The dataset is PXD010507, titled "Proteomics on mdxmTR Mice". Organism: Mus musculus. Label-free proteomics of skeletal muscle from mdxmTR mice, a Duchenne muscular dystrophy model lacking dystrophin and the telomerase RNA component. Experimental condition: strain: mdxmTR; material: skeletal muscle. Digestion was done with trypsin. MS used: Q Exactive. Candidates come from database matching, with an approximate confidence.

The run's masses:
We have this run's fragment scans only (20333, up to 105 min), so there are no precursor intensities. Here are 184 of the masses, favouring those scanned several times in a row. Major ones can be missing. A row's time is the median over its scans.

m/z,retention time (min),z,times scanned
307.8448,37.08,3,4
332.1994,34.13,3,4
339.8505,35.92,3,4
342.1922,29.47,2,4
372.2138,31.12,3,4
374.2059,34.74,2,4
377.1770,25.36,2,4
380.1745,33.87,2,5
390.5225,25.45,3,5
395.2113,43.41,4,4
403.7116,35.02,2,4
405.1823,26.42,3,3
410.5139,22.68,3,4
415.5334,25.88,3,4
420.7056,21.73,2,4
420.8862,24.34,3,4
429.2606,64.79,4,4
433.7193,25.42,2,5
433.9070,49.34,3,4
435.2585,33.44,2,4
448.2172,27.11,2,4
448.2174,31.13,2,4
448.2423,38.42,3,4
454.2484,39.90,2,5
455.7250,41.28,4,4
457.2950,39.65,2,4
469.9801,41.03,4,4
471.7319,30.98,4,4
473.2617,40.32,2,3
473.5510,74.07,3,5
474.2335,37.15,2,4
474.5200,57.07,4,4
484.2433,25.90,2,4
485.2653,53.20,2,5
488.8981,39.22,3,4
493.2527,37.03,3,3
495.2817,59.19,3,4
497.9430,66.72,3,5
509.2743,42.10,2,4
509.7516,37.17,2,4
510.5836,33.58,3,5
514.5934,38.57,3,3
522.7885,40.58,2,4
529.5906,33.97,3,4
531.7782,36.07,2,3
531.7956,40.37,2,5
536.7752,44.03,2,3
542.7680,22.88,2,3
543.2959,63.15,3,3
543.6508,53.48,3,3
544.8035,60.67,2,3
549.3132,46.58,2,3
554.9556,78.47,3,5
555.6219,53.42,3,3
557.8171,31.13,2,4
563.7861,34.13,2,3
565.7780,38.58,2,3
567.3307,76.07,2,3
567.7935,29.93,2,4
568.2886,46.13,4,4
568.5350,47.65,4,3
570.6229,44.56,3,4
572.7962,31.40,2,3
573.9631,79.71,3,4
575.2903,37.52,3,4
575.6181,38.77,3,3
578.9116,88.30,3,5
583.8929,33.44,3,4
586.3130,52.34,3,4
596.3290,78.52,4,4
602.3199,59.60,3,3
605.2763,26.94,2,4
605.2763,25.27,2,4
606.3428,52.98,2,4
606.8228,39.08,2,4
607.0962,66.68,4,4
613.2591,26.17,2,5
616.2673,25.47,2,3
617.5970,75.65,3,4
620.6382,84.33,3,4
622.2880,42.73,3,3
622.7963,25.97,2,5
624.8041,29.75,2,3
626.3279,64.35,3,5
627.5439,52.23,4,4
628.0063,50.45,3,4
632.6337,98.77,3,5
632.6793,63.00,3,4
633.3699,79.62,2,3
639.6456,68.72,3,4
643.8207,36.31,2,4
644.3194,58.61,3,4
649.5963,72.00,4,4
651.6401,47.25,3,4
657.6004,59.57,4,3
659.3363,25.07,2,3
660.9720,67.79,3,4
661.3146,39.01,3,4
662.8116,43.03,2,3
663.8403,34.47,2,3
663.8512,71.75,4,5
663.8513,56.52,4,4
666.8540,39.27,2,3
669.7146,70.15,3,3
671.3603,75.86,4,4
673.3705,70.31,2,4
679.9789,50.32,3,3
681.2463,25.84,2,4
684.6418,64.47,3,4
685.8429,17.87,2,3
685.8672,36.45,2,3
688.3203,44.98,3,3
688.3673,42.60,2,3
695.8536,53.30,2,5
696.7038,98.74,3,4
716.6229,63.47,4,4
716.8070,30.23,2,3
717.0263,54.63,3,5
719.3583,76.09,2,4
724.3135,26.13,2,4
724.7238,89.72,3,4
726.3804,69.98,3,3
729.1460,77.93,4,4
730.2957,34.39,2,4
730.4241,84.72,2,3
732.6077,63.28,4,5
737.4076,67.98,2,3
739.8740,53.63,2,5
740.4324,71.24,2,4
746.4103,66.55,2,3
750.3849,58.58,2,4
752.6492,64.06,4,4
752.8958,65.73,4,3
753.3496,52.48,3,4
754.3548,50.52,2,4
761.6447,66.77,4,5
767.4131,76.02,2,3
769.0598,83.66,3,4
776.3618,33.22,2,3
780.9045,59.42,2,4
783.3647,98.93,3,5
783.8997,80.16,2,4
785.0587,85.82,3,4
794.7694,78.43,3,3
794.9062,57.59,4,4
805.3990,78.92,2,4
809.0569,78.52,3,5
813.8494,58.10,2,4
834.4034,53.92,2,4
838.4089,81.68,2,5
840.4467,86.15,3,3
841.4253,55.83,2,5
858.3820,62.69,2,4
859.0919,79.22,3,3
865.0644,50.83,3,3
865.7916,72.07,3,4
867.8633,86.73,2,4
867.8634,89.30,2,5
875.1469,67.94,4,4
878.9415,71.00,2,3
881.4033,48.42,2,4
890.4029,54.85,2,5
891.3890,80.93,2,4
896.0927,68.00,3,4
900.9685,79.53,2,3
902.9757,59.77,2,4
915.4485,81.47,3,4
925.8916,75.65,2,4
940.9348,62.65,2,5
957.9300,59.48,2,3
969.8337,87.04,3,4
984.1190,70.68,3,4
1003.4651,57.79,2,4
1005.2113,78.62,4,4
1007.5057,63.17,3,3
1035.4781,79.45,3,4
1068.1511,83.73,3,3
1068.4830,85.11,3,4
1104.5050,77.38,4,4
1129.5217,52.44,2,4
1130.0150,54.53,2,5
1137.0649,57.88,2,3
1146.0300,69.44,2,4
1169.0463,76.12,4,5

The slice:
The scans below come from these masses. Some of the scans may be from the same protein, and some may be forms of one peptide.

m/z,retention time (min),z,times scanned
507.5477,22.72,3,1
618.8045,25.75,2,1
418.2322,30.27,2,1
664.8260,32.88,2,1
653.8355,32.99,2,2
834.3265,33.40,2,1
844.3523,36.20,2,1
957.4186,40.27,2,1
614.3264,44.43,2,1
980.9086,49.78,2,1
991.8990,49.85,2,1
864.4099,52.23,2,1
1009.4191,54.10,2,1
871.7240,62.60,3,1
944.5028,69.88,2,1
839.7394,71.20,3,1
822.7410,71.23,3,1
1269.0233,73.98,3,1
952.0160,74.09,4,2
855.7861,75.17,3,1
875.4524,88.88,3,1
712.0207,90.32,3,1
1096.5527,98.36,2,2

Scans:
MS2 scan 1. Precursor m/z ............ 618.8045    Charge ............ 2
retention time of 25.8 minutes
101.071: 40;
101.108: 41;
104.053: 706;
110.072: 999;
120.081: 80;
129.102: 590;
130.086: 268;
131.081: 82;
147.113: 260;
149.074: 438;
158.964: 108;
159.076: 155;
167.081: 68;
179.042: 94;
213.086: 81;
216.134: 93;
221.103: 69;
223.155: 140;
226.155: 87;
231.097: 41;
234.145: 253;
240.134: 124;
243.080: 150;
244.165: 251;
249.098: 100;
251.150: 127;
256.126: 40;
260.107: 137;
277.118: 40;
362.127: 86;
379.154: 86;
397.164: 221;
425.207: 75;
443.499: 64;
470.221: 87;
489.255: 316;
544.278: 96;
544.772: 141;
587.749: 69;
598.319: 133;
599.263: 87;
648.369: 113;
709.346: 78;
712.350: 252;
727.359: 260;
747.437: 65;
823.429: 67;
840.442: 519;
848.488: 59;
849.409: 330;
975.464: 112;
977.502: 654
Best candidate: MQHLEQTLSK plus a sodium ion in place of a proton (+21.982 Da), site not determined - fairly confident
From: Alpha-1-antitrypsin 1-3 (Serpina1c, Q00896) (or a close relative)
Peak annotations: 110.072 [immonium H] | 104.053 [immonium M] | 977.502 [y8] | 129.102 [y1-H2O] | 840.442 [y7] | 489.255 [y8^2+] | 130.086 [y1-NH3] | 147.113 [y1] | 727.359 [y6] | 234.145 [y2] | 397.164 [b3] | 243.080 [b2-NH3] | 544.772 [y9-NH3^2+] | 223.155 [int HL-CO] | 260.107 [b2] | 251.150 [int HL] | 544.278 [y9-H2O^2+] | 216.134 [y2-H2O] | 379.154 [b3-H2O] | 709.346 [y6-H2O] | 101.108 [immonium K] | 101.071 [immonium Q]

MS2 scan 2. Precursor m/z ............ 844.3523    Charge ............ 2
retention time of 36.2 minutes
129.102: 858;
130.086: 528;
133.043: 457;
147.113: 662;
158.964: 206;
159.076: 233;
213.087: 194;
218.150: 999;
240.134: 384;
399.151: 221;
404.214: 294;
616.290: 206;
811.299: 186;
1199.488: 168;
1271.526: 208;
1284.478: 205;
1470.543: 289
Best candidate: GTVC(cam)AANDFNPDADAK + a sodium ion in place of a proton (+21.982 Da) (site open) - tentative
From: Annexin A6 (Anxa6, P14824), if the peptide is right
Peak annotations: 218.150 [y2] | 129.102 [y1-H2O] | 147.113 [y1] | 130.086 [y1-NH3] | 133.043 [immonium C(cam)] | 240.134 [b3-H2O] | 404.214 [y4] | 1470.543 [b14] | 159.076 [b2] | 399.151 [int PDAD] | 616.290 [y6] | 1284.478 [b12] | 213.087 [int PD] | 811.299 [b8] | 1199.488 [y11]

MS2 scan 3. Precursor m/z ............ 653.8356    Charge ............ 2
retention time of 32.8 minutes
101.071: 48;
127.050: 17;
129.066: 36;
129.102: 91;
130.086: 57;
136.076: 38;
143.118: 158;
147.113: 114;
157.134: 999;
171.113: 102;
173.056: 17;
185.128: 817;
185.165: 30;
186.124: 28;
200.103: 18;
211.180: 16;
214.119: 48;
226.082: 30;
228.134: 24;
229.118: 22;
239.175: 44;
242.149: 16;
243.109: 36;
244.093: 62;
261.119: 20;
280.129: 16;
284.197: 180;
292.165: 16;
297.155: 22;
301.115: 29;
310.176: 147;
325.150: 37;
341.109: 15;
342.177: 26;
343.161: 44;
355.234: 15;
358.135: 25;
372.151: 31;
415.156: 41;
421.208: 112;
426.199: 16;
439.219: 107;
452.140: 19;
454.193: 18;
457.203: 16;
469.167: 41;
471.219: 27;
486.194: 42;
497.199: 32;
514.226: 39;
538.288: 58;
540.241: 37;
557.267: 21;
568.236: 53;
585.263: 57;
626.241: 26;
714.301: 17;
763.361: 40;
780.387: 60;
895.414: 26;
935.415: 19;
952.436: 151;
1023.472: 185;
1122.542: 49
Best candidate: AIVAGDQNVEYK - confident
From: Four and a half LIM domains protein 1 (Fhl1, P97447)
Peak annotations: 157.134 [a2] | 185.128 [b2] | 1023.472 [y9] | 284.197 [b3] | 143.118 [int VA-CO] | 952.436 [y8] | 310.176 [y2] | 147.113 [y1] | 421.208 [y3-H2O] | 439.219 [y3] | 171.113 [int VA] | 129.102 [y1-H2O] | 244.093 [int DQ] | 780.387 [y6] | 538.288 [y4] | 130.086 [y1-NH3] | 1122.542 [y10] | 101.071 [immonium Q] | 214.119 [int NV] | 343.161 [int NVE] | 415.156 [int GDQN] | 763.361 [y6-NH3] | 136.076 [immonium Y] | 325.150 [int NVE-H2O] | 243.109 [int QN] | 129.066 [int AG] | 372.151 [int AGDQ] | 301.115 [int GDQ] | 186.124 [int NV-CO] | 471.219 [int QNVE] | 895.414 [y7] | 342.177 [int QNV] | 358.135 [int DQN] | 228.134 [int VAG] | 229.118 [int VE] | 935.415 [y8-NH3] | 173.056 [int GD] | 457.203 [int DQNV] | 292.165 [y2-H2O] | 355.234 [b4]

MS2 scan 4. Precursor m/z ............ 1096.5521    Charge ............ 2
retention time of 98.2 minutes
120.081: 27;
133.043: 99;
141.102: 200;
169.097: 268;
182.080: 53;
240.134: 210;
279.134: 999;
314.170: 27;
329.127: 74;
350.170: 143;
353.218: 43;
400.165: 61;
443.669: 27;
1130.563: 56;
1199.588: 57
Best candidate: FGEGLLEAELASLC(cam)PAAIAPY - tentative
From: Heat shock protein beta-6 (Hspb6, Q5EBG6), if the peptide is right
Peak annotations: 279.134 [y2] | 169.097 [int PA] | 240.134 [int PAA] | 141.102 [int PA-CO] | 350.170 [y3] | 133.043 [immonium C(cam)] | 329.127 [int C(cam)PA] | 400.165 [int C(cam)PAA] | 1199.588 [b12-H2O] | 1130.563 [b11] | 182.080 [y1] | 353.218 [int PAAI] | 314.170 [int LEA] | 120.081 [immonium F]

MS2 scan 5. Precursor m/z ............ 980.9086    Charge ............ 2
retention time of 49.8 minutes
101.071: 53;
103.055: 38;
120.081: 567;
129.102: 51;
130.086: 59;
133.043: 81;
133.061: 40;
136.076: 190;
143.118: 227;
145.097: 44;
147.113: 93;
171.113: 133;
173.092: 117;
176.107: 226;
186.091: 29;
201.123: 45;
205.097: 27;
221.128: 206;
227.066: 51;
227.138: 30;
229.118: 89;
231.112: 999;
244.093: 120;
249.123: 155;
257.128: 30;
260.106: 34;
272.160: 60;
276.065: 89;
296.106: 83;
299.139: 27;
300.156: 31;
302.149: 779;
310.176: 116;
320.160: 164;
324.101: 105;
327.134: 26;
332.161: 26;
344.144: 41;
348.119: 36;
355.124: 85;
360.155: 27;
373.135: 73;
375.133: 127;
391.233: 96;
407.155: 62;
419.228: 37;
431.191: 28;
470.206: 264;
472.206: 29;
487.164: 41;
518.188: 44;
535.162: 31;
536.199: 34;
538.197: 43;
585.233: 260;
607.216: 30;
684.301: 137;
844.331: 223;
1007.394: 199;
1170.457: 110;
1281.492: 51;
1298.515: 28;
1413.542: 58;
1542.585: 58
Best candidate: FTAVEDQYYC(cam)VDC(cam)YK - confident
From: Four and a half LIM domains protein 1 (Fhl1, P97447)
Peak annotations: 231.112 [b2-H2O] | 302.149 [b3-H2O] | 120.081 [immonium F] | 470.206 [y3] | 585.233 [y4] | 143.118 [int AV-CO] | 844.331 [y6] | 221.128 [a2] | 1007.394 [y7] | 136.076 [immonium Y] | 320.160 [b3] | 249.123 [b2] | 684.301 [y5] | 171.113 [int AV] | 375.133 [int C(cam)VD] | 244.093 [int DQ] | 173.092 [int TA] | 310.176 [y2] | 1170.457 [y8] | 324.101 [int YC(cam)] | 391.233 [a4] | 147.113 [y1] | 229.118 [int VE] | 276.065 [int DC(cam)] | 355.124 [int EDQ-H2O] | 296.106 [int YC(cam)-CO] | 133.043 [immonium C(cam)] | 373.135 [int EDQ] | 407.155 [int DQY] | 272.160 [int TAV] | 130.086 [y1-NH3] | 1413.542 [y10] | 1542.585 [y11] | 101.071 [immonium Q] | 1281.492 [y9-NH3] | 129.102 [y1-H2O] | 201.123 [int VE-CO] | 145.097 [int TA-CO] | 538.197 [int YC(cam)VD] | 344.144 [int VED] | 487.164 [int YYC(cam)] | 419.228 [b4] | 536.199 [int EDQY] | 260.106 [int C(cam)V] | 300.156 [int AVE] | 535.162 [int C(cam)VDC(cam)] | 472.206 [int VEDQ] | 1298.515 [y9] | 299.139 [int YY-CO] | 327.134 [int YY]

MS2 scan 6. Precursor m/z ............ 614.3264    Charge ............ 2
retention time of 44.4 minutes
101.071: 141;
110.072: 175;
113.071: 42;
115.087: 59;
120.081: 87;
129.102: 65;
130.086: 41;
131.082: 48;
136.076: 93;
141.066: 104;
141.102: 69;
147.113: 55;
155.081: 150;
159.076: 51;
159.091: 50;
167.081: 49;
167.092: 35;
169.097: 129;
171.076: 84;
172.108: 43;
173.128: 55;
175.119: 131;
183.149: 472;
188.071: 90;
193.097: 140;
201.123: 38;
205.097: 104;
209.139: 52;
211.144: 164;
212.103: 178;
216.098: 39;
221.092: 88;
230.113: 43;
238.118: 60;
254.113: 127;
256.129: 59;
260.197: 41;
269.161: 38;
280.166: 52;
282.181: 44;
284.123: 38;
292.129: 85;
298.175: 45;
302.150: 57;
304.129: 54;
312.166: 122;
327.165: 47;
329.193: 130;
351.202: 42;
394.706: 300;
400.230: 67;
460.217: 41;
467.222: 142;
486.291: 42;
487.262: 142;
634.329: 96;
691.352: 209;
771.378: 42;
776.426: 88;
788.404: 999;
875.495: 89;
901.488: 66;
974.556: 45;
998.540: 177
Best candidate: ASAPLPGFSAPGR - confident
From: Heat shock protein beta-6 (Hspb6, Q5EBG6)
Peak annotations: 788.404 [y8] | 183.149 [int PL-CO] | 394.706 [y8^2+] | 691.352 [y7] | 212.103 [b3-H2O] | 998.540 [y10] | 211.144 [int PL] | 155.081 [int PG] | 487.262 [y5] | 175.119 [y1] | 329.193 [y3] | 169.097 [int AP] | 312.166 [y3-NH3] | 141.066 [b2-H2O] | 205.097 [int GF] | 634.329 [y6] | 120.081 [immonium F] | 292.129 [int GFS] | 141.102 [int AP-CO] | 400.230 [y4] | 901.488 [y9] | 238.118 [int SAP-H2O] | 256.129 [int SAP] | 302.150 [int PGF] | 159.076 [b2] | 131.082 [a2] | 327.165 [b4] | 282.181 [int APL] | 230.113 [b3] | 771.378 [y8-NH3] | 460.217 [int PGFSA]

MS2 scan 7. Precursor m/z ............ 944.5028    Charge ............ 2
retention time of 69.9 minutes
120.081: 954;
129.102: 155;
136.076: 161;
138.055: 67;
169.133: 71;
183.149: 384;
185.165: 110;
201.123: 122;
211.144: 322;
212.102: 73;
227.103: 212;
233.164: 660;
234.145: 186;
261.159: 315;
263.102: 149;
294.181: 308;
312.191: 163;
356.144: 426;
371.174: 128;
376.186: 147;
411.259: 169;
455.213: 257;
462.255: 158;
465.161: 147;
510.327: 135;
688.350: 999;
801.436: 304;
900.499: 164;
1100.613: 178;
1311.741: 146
Best candidate: LFDSDPITVVLPEEVSK - confident
From: Clusterin (Clu, Q06890)
Peak annotations: 688.350 [y6] | 120.081 [immonium F] | 233.164 [a2] | 356.144 [int PEE] | 183.149 [int PI-CO] | 211.144 [int PI] | 261.159 [b2] | 294.181 [int PIT-H2O] | 801.436 [y7] | 455.213 [int PEEV] | 227.103 [int PE] | 234.145 [y2] | 1100.613 [y10] | 411.259 [int PITV] | 900.499 [y8] | 312.191 [int PIT] | 462.255 [y4] | 129.102 [y1-H2O] | 263.102 [int FD] | 376.186 [b3] | 465.161 [int FDSD] | 510.327 [int PITVV] | 201.123 [int TV]

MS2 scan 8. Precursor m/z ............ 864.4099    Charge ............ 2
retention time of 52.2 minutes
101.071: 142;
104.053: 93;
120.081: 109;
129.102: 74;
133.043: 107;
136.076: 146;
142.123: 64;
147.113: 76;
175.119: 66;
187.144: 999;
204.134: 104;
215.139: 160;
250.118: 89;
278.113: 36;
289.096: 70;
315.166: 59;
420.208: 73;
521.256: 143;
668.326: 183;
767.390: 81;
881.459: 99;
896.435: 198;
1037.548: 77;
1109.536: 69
Best candidate: TIGSMENVEVFTSEGK - confident
From: Histone-lysine N-methyltransferase Smyd1 (Smyd1, P97443)
Peak annotations: 187.144 [a2] | 896.435 [y8] | 668.326 [y6] | 215.139 [b2] | 521.256 [y5] | 120.081 [immonium F] | 204.134 [y2] | 104.053 [immonium M] | 767.390 [y7] | 147.113 [y1] | 129.102 [y1-H2O] | 420.208 [y4] | 1109.536 [y10] | 315.166 [y3-H2O]

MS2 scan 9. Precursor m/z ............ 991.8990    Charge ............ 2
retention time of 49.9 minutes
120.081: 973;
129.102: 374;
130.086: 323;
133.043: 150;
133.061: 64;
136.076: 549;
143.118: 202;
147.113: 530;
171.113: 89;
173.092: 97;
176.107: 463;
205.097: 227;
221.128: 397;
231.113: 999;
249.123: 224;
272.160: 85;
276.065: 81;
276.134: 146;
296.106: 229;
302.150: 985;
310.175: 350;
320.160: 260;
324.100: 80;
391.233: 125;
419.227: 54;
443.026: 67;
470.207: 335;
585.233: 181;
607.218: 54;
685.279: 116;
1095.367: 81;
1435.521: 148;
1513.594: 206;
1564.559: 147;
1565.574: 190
Against scan 5, the neutral mass is about 21.98 Da heavier. Recurring here: scan 5's b2, b3, b4, y1, y2, y3 and y4. Moved by the same mass: that scan's y10 to 1435.521, y11 to 1564.559.
Best candidate: FTAVEDQYYC(cam)VDC(cam)YK with a sodium ion in place of a proton (+21.982 Da) (unlocalised) - fairly confident
From: Four and a half LIM domains protein 1 (Fhl1, P97447)
Peak annotations: 231.113 [b2-H2O] | 302.150 [b3-H2O] | 120.081 [immonium F] | 136.076 [immonium Y] | 147.113 [y1] | 221.128 [a2] | 129.102 [y1-H2O] | 310.175 [y2] | 470.207 [y3] | 130.086 [y1-NH3] | 320.160 [b3] | 296.106 [int YC(cam)-CO] | 249.123 [b2] | 1513.594 [b12] | 143.118 [int AV-CO] | 1565.574 [y11 isotope] | 585.233 [y4] | 133.043 [immonium C(cam)] | 1435.521 [y10] | 1564.559 [y11] | 391.233 [a4] | 685.279 [b6] | 173.092 [int TA] | 171.113 [int AV] | 272.160 [int TAV] | 276.065 [int DC(cam)] | 324.100 [int YC(cam)] | 419.227 [b4]

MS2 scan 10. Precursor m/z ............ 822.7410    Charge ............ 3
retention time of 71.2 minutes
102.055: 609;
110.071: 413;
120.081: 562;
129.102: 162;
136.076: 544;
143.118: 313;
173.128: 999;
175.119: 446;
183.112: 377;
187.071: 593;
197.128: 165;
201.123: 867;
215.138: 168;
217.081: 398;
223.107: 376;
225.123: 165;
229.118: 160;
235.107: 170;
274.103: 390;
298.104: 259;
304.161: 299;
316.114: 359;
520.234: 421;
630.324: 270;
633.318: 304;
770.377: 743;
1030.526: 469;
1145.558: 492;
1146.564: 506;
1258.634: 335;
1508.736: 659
Best candidate: ISEGEELTVSYIDFLHLSEER - confident
From: Histone-lysine N-methyltransferase Smyd1 (Smyd1, P97443)
Peak annotations: 173.128 [a2] | 201.123 [b2] | 770.377 [y6] | 1508.736 [y12] | 102.055 [immonium E] | 187.071 [int EG] | 120.081 [immonium F] | 136.076 [immonium Y] | 1146.564 [y9 isotope] | 1145.558 [y9] | 1030.526 [y8] | 175.119 [y1] | 520.234 [y4] | 110.071 [immonium H] | 217.081 [int SE] | 274.103 [int SEG] | 183.112 [b2-H2O] | 316.114 [int EGE] | 1258.634 [y10] | 633.318 [y5] | 304.161 [y2] | 298.104 [int EGE-H2O] | 215.138 [int LT] | 197.128 [int LT-H2O] | 229.118 [int ID]

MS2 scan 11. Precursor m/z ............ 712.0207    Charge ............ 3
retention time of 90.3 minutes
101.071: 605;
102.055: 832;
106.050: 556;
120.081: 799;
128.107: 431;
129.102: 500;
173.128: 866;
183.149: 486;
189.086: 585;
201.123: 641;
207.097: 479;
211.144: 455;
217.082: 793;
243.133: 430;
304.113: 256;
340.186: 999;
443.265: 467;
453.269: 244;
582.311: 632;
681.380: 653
Best candidate: not identified

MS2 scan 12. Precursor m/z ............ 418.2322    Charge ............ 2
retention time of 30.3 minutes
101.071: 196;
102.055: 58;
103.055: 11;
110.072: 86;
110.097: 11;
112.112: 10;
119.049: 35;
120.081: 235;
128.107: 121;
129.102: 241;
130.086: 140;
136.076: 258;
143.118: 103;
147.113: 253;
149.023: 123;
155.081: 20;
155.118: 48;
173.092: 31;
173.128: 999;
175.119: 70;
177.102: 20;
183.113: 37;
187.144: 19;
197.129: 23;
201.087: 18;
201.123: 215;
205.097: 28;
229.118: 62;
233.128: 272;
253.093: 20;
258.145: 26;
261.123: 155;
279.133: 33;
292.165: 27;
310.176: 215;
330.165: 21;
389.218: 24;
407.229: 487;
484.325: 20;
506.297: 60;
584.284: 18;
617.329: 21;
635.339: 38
Best candidate: TVEVPYK - confident
From: GMP reductase 1 (Gmpr, Q9DCZ1)
Peak annotations: 173.128 [a2] | 407.229 [y3] | 233.128 [int PY-CO] | 136.076 [immonium Y] | 147.113 [y1] | 129.102 [y1-H2O] | 201.123 [b2] | 310.176 [y2] | 261.123 [int PY] | 130.086 [y1-NH3] | 229.118 [int VE] | 506.297 [y4] | 102.055 [immonium E] | 635.339 [y5] | 183.113 [b2-H2O] | 292.165 [y2-H2O] | 389.218 [y3-H2O] | 197.129 [int VP] | 617.329 [y5-H2O] | 330.165 [b3]

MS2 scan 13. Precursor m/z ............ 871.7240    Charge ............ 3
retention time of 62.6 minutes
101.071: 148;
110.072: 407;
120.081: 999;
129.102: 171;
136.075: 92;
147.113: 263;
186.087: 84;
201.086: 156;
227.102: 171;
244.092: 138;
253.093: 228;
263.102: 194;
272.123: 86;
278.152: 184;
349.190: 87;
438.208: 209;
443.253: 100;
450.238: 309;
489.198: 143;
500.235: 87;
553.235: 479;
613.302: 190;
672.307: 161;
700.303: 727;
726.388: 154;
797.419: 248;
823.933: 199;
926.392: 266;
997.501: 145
Best candidate: (cam)-GSVHDFPEFDANQDAEALYTAMK - leaning
From: Annexin A6 (Anxa6, P14824), if the peptide is right
Peak annotations: 120.081 [immonium F] | 700.303 [b6] | 553.235 [b5] | 110.072 [immonium H] | 450.238 [y4] | 926.392 [b8] | 147.113 [y1] | 797.419 [y7] | 253.093 [int HD] | 438.208 [b4] | 263.102 [int DF] | 613.302 [y5] | 278.152 [y2] | 129.102 [y1-H2O] | 227.102 [int PE] | 672.307 [a6] | 201.086 [int AE] | 726.388 [y6] | 101.071 [immonium Q] | 997.501 [y9] | 489.198 [int DFPE] | 244.092 [int QD] | 136.075 [immonium Y] | 349.190 [y3] | 272.123 [int AEA] | 186.087 [int AN]

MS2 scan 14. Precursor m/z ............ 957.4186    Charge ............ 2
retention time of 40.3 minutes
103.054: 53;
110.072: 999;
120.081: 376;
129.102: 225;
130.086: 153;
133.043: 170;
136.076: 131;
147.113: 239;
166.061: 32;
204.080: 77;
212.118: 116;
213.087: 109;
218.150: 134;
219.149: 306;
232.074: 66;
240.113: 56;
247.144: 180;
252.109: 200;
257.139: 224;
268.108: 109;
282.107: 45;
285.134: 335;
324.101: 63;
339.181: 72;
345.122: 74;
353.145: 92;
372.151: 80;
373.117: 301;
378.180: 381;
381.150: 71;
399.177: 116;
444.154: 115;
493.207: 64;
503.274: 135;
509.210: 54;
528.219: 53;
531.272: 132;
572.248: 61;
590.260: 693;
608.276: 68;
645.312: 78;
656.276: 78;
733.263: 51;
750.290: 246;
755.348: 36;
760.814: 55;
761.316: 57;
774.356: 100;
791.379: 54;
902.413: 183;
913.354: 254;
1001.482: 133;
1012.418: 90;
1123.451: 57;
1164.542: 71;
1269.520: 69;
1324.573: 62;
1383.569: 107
Best candidate: FVFHNEQVYC(cam)PDC(cam)AK - confident
From: Four and a half LIM domains protein 1 (Fhl1, P97447)
Peak annotations: 110.072 [immonium H] | 590.260 [y5] | 378.180 [y3] | 120.081 [immonium F] | 285.134 [int FH] | 219.149 [a2] | 373.117 [int C(cam)PD] | 913.354 [y7] | 750.290 [y6] | 147.113 [y1] | 129.102 [y1-H2O] | 257.139 [int FH-CO] | 252.109 [int HN] | 902.413 [b7] | 247.144 [b2] | 133.043 [immonium C(cam)] | 130.086 [y1-NH3] | 503.274 [a4] | 218.150 [y2] | 1001.482 [b8] | 531.272 [b4] | 136.076 [immonium Y] | 399.177 [int FHN] | 444.154 [int PDC(cam)A] | 213.087 [int PD] | 1383.569 [y11] | 774.356 [b6] | 1012.418 [y8] | 372.151 [int NEQ] | 645.312 [b5] | 204.080 [int C(cam)A-CO] | 381.150 [int HNE] | 1164.542 [b9] | 1269.520 [y10] | 232.074 [int C(cam)A] | 493.207 [y4] | 324.101 [int YC(cam)] | 1324.573 [b10] | 572.248 [y5-H2O] | 1123.451 [y9-NH3] | 761.316 [y12^2+ isotope] | 760.814 [y12^2+] | 509.210 [int HNEQ] | 528.219 [int FHNE] | 733.263 [y6-NH3]

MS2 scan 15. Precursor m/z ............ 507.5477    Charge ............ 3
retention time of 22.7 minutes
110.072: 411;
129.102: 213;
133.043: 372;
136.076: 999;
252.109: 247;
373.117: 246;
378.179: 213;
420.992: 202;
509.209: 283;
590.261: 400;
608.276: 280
Against scan 14, this peptide measures about 393.20 Da lighter. Recurring here: that scan's y3 and y5. Moved by the same mass: scan 14's b5 to 252.109 (b2 here), b7 to 509.209 (b4 here), b8 to 608.276 (b5 here).
Best candidate: HNEQVYC(cam)PDC(cam)AK - fairly confident
From: Four and a half LIM domains protein 1 (Fhl1, P97447)
Peak annotations: 136.076 [immonium Y] | 110.072 [immonium H] | 590.261 [y5] | 133.043 [immonium C(cam)] | 509.209 [b4] | 608.276 [b5] | 252.109 [b2] | 373.117 [int C(cam)PD] | 378.179 [y3] | 129.102 [y1-H2O]

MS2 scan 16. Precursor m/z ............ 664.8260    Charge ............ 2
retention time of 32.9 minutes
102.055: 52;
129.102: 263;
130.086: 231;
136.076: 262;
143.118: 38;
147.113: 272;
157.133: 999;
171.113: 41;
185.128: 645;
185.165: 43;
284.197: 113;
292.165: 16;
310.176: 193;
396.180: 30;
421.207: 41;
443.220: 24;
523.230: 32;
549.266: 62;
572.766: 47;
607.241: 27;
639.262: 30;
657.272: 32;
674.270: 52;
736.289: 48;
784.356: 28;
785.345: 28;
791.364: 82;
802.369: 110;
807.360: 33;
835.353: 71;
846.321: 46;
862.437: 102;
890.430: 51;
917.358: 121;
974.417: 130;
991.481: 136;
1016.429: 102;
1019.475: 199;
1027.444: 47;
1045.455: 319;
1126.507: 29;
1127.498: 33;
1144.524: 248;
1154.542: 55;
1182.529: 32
Relative to scan 3, this peptide measures about 21.98 Da heavier. Recurring here: scan 3's b2, b3, y1 and y2. Shifted by that mass: that scan's y8 to 974.417, y9 to 1045.455, y10 to 1144.524.
Best candidate: AIVAGDQNVEYK + a sodium ion in place of a proton (+21.982 Da) (site open) - fairly confident
From: Four and a half LIM domains protein 1 (Fhl1, P97447)
Peak annotations: 157.133 [a2] | 185.128 [b2] | 1045.455 [y9] | 147.113 [y1] | 129.102 [y1-H2O] | 136.076 [immonium Y] | 1144.524 [y10] | 130.086 [y1-NH3] | 1019.475 [b10] | 310.176 [y2] | 991.481 [a10] | 974.417 [y8] | 284.197 [b3] | 862.437 [a9] | 791.364 [b8] | 549.266 [b6] | 1154.542 [a11] | 102.055 [immonium E] | 890.430 [b9] | 1027.444 [y9-H2O] | 572.766 [y10^2+] | 421.207 [y3-H2O] | 171.113 [int VA] | 143.118 [int VA-CO] | 1127.498 [y10-NH3] | 523.230 [y9^2+] | 1182.529 [b11] | 1126.507 [y10-H2O] | 292.165 [y2-H2O]

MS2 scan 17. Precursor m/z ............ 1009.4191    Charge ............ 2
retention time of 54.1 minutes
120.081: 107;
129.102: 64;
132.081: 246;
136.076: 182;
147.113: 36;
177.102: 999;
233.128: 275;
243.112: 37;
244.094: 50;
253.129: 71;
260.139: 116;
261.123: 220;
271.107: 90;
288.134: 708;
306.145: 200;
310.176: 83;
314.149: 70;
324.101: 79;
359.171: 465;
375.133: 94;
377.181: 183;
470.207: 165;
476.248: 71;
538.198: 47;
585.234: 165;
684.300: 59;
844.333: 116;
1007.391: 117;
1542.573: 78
Relative to scan 5, this peptide measures about 57.02 Da heavier. Recurring here: that scan's y1, y2, y3, y4, y5, y6, y7 and y11. Moved by the same mass: scan 5's b2 to 306.145, b3 to 377.181, b4 to 476.248.
Best candidate: (cam)-FTAVEDQYYC(cam)VDC(cam)YK - leaning
From: Four and a half LIM domains protein 1 (Fhl1, P97447), if the peptide is right
Peak annotations: 177.102 [a1] | 288.134 [b2-H2O] | 359.171 [b3-H2O] | 306.145 [b2] | 377.181 [b3] | 136.076 [immonium Y] | 470.207 [y3] | 585.234 [y4] | 1007.391 [y7] | 844.333 [y6] | 120.081 [immonium F] | 375.133 [int C(cam)VD] | 310.176 [y2] | 324.101 [int YC(cam)] | 1542.573 [y11] | 476.248 [b4] | 129.102 [y1-H2O] | 684.300 [y5] | 244.094 [int DQ] | 538.198 [int YC(cam)VD] | 147.113 [y1]

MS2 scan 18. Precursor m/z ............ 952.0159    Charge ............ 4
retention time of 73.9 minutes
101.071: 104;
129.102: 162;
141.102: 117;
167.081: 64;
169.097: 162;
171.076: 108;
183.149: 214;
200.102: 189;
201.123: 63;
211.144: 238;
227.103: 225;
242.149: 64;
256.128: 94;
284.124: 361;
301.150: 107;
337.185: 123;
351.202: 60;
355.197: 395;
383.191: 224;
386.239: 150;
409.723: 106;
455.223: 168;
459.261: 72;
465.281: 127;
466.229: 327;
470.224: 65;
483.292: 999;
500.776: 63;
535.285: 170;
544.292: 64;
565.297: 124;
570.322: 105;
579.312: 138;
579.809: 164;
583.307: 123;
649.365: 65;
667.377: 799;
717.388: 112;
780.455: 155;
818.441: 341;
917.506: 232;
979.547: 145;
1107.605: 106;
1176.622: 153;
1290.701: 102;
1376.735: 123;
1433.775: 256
Best candidate: LPPGVDPAAVTSALSPEGVLSIQATPASAQAQLPSPPAAK - fairly confident
From: Heat shock protein beta-6 (Hspb6, Q5EBG6)
Peak annotations: 483.292 [y5] | 667.377 [y7] | 284.124 [int DPA] | 818.441 [b9] | 466.229 [int PPGVD] | 1433.775 [y15] | 211.144 [b2] | 917.506 [b10] | 227.103 [int PE] | 383.191 [int VDPA] | 183.149 [a2] | 200.102 [int QA] | 455.223 [int PASAQ] | 129.102 [y1-H2O] | 169.097 [int PA] | 780.455 [y8] | 1176.622 [b13] | 386.239 [y4] | 979.547 [y10] | 579.312 [b6] | 583.307 [int PEGVLS] | 1376.735 [b15] | 337.185 [int PPAA] | 141.102 [int PA-CO] | 717.388 [y15^2+] | 301.150 [int QAT] | 1107.605 [y11] | 570.322 [y6] | 101.071 [immonium Q] | 256.128 [int PAS] | 649.365 [y7-H2O] | 242.149 [y5^2+] | 201.123 [y2-NH3] | 351.202 [int PPGV]

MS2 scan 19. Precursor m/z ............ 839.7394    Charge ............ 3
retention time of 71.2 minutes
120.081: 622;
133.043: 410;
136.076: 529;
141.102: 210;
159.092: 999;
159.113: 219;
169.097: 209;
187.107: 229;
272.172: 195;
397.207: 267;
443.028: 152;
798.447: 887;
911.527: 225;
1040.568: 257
Best candidate: SVC(cam)AYDPALDAWQELPQLSTPR - tentative
From: Kelch-like protein 31 (Klhl31, Q8BWA5), if the peptide is right
Peak annotations: 159.092 [immonium W] | 798.447 [y7] | 136.076 [immonium Y] | 133.043 [immonium C(cam)] | 397.207 [int DPAL] | 1040.568 [y9] | 187.107 [b2] | 911.527 [y8] | 159.113 [a2] | 169.097 [b2-H2O] | 272.172 [y2]

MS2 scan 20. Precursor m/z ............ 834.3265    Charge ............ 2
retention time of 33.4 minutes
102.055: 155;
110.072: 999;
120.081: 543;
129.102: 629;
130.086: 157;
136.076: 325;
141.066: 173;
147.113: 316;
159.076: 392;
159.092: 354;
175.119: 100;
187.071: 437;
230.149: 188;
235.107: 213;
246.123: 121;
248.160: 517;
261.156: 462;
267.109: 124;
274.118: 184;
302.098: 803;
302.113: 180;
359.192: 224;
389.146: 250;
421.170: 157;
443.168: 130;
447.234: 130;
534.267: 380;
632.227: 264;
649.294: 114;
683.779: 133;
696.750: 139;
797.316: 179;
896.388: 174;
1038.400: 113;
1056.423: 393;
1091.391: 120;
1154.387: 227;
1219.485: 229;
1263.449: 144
Best candidate: GEDFYC(cam)VTC(cam)HETK with a sodium ion in place of a proton (+21.982 Da) (unlocalised) - fairly confident
From: Four and a half LIM domains protein 1 (Fhl1, P97447)
Peak annotations: 110.072 [immonium H] | 302.098 [b3] | 129.102 [y1-H2O] | 120.081 [immonium F] | 248.160 [y2] | 187.071 [b2] | 1056.423 [y8] | 159.076 [a2] | 136.076 [immonium Y] | 147.113 [y1] | 1219.485 [y9] | 230.149 [y2-H2O] | 797.316 [y6] | 896.388 [y7] | 130.086 [y1-NH3] | 102.055 [immonium E] | 683.779 [y10^2+]

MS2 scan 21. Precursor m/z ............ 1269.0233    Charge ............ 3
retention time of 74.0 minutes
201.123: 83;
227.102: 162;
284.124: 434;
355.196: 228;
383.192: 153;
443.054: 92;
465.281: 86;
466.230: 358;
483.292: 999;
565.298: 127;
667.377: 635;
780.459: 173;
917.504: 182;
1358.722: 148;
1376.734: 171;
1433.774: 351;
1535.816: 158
The same neutral mass as scan 18, at another charge and at about the same time. The peaks in common include that scan's b10, b15, y5, y7, y8 and y15.
Best candidate: LPPGVDPAAVTSALSPEGVLSIQATPASAQAQLPSPPAAK - tentative
From: Heat shock protein beta-6 (Hspb6, Q5EBG6), if the peptide is right
Peak annotations: 483.292 [y5] | 667.377 [y7] | 284.124 [int DPA] | 466.230 [int PPGVD] | 1433.774 [y15] | 917.504 [b10] | 780.459 [y8] | 1376.734 [b15] | 227.102 [int PE] | 383.192 [int VDPA] | 1358.722 [b15-H2O] | 201.123 [y2-NH3]

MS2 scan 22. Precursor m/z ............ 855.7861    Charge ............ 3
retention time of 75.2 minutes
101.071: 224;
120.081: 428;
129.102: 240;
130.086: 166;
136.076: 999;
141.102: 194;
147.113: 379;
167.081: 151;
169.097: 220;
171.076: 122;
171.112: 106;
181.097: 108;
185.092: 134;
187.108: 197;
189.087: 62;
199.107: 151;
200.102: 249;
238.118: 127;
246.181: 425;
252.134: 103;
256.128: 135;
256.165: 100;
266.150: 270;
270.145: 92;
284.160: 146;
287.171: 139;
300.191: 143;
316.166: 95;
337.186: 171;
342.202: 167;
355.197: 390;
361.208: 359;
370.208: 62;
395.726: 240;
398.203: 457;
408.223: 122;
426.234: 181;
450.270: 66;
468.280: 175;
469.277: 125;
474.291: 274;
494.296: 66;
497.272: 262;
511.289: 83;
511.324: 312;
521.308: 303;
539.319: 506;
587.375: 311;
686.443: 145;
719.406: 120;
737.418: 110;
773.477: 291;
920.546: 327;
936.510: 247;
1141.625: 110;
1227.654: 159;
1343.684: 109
Best candidate: APSVALPTAQVSTDSGYFSVLLDVK - confident
From: Heat shock protein beta-6 (Hspb6, Q5EBG6)
Peak annotations: 136.076 [immonium Y] | 539.319 [b6] | 398.203 [int PTAQ] | 120.081 [immonium F] | 246.181 [y2] | 355.197 [b4] | 147.113 [y1] | 361.208 [y3] | 920.546 [y8] | 511.324 [a6] | 587.375 [y5] | 521.308 [b6-H2O] | 773.477 [y7] | 474.291 [y4] | 266.150 [int PSV-H2O] | 497.272 [int PTAQV] | 200.102 [int AQ] | 936.510 [b10] | 129.102 [y1-H2O] | 101.071 [immonium Q] | 169.097 [b2] | 187.108 [int SV] | 141.102 [a2] | 426.234 [b5] | 468.280 [int PSVAL] | 337.186 [b4-H2O] | 342.202 [int LLD] | 130.086 [y1-NH3] | 1227.654 [y11] | 199.107 [int PT] | 167.081 [int PS-H2O] | 284.160 [int PSV] | 686.443 [y6] | 300.191 [int SVL] | 256.128 [b3] | 185.092 [int PS] | 238.118 [b3-H2O] | 408.223 [b5-H2O] | 171.076 [int ST-H2O] | 719.406 [b8-H2O] | 737.418 [b8] | 181.097 [int PT-H2O] | 171.112 [int VA] | 252.134 [int PTA-H2O] | 270.145 [int PTA] | 189.087 [int ST]

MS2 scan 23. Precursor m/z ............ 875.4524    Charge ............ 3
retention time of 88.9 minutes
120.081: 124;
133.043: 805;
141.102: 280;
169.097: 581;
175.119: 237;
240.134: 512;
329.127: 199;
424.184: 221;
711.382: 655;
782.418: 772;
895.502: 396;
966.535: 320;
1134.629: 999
Best candidate: FGEGLLEAELASLC(cam)PAAIAPYYLR - fairly confident
From: Heat shock protein beta-6 (Hspb6, Q5EBG6)
Peak annotations: 1134.629 [y10] | 133.043 [immonium C(cam)] | 782.418 [y6] | 711.382 [y5] | 169.097 [int PA] | 240.134 [int PAA] | 895.502 [y7] | 966.535 [y8] | 141.102 [int PA-CO] | 175.119 [y1] | 424.184 [int PYY] | 329.127 [int C(cam)PA] | 120.081 [immonium F]

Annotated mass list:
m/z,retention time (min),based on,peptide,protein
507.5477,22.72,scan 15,HNEQVYC(cam)PDC(cam)AK,Fhl1
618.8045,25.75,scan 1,MQHLEQTLSK + a sodium ion in place of a proton (+21.982 Da) (site open),Serpina1c (or a close relative)
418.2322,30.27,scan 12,TVEVPYK,Gmpr
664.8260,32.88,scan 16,AIVAGDQNVEYK with a sodium ion in place of a proton (+21.982 Da) (unlocalised),Fhl1
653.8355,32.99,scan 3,AIVAGDQNVEYK,Fhl1
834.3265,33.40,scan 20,"GEDFYC(cam)VTC(cam)HETK and a sodium ion in place of a proton (+21.982 Da), position not fixed by the fragments",Fhl1
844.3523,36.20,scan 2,GTVC(cam)AANDFNPDADAK with a sodium ion in place of a proton (+21.982 Da); the site is not settled (only a guess),"Anxa6, if the peptide is right"
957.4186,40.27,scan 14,FVFHNEQVYC(cam)PDC(cam)AK,Fhl1
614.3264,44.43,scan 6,ASAPLPGFSAPGR,Hspb6
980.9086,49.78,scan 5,FTAVEDQYYC(cam)VDC(cam)YK,Fhl1
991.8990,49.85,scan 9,FTAVEDQYYC(cam)VDC(cam)YK with a sodium ion in place of a proton (+21.982 Da) (unlocalised),Fhl1
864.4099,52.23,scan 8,TIGSMENVEVFTSEGK,Smyd1
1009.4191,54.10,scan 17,(cam)-FTAVEDQYYC(cam)VDC(cam)YK (uncertain),"Fhl1, if the peptide is right"
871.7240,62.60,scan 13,(cam)-GSVHDFPEFDANQDAEALYTAMK (uncertain),"Anxa6, if the peptide is right"
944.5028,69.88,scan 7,LFDSDPITVVLPEEVSK,Clu
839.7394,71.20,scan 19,SVC(cam)AYDPALDAWQELPQLSTPR (uncertain),"Klhl31, if the peptide is right"
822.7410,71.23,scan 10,ISEGEELTVSYIDFLHLSEER,Smyd1
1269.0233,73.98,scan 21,LPPGVDPAAVTSALSPEGVLSIQATPASAQAQLPSPPAAK (uncertain),"Hspb6, if the peptide is right"
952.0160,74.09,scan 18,LPPGVDPAAVTSALSPEGVLSIQATPASAQAQLPSPPAAK,Hspb6
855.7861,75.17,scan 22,APSVALPTAQVSTDSGYFSVLLDVK,Hspb6
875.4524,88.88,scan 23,FGEGLLEAELASLC(cam)PAAIAPYYLR,Hspb6
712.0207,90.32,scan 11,unlabelled,-
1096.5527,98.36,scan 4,FGEGLLEAELASLC(cam)PAAIAPY (uncertain),"Hspb6, if the peptide is right"

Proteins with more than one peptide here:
- Scans 3, 5, 9, 14, 15, 16 and 20: 5 peptides of Four and a half LIM domains protein 1 (Fhl1, P97447). These scans cover residues 107-118, 145-157, 200-214 and 264-278 of its 280 residues. Scan 17 may belong here too.
- Scans 6, 18, 22 and 23: 4 peptides of Heat shock protein beta-6 (Hspb6, Q5EBG6). These scans cover residues 15-27, 33-81 and 123-162 of its 162 residues. Scans 4 and 21 may belong here too.
- Scans 8 and 10: 2 peptides of Histone-lysine N-methyltransferase Smyd1 (Smyd1, P97443). These scans cover residues 2-17 and 242-262 of its 490 residues.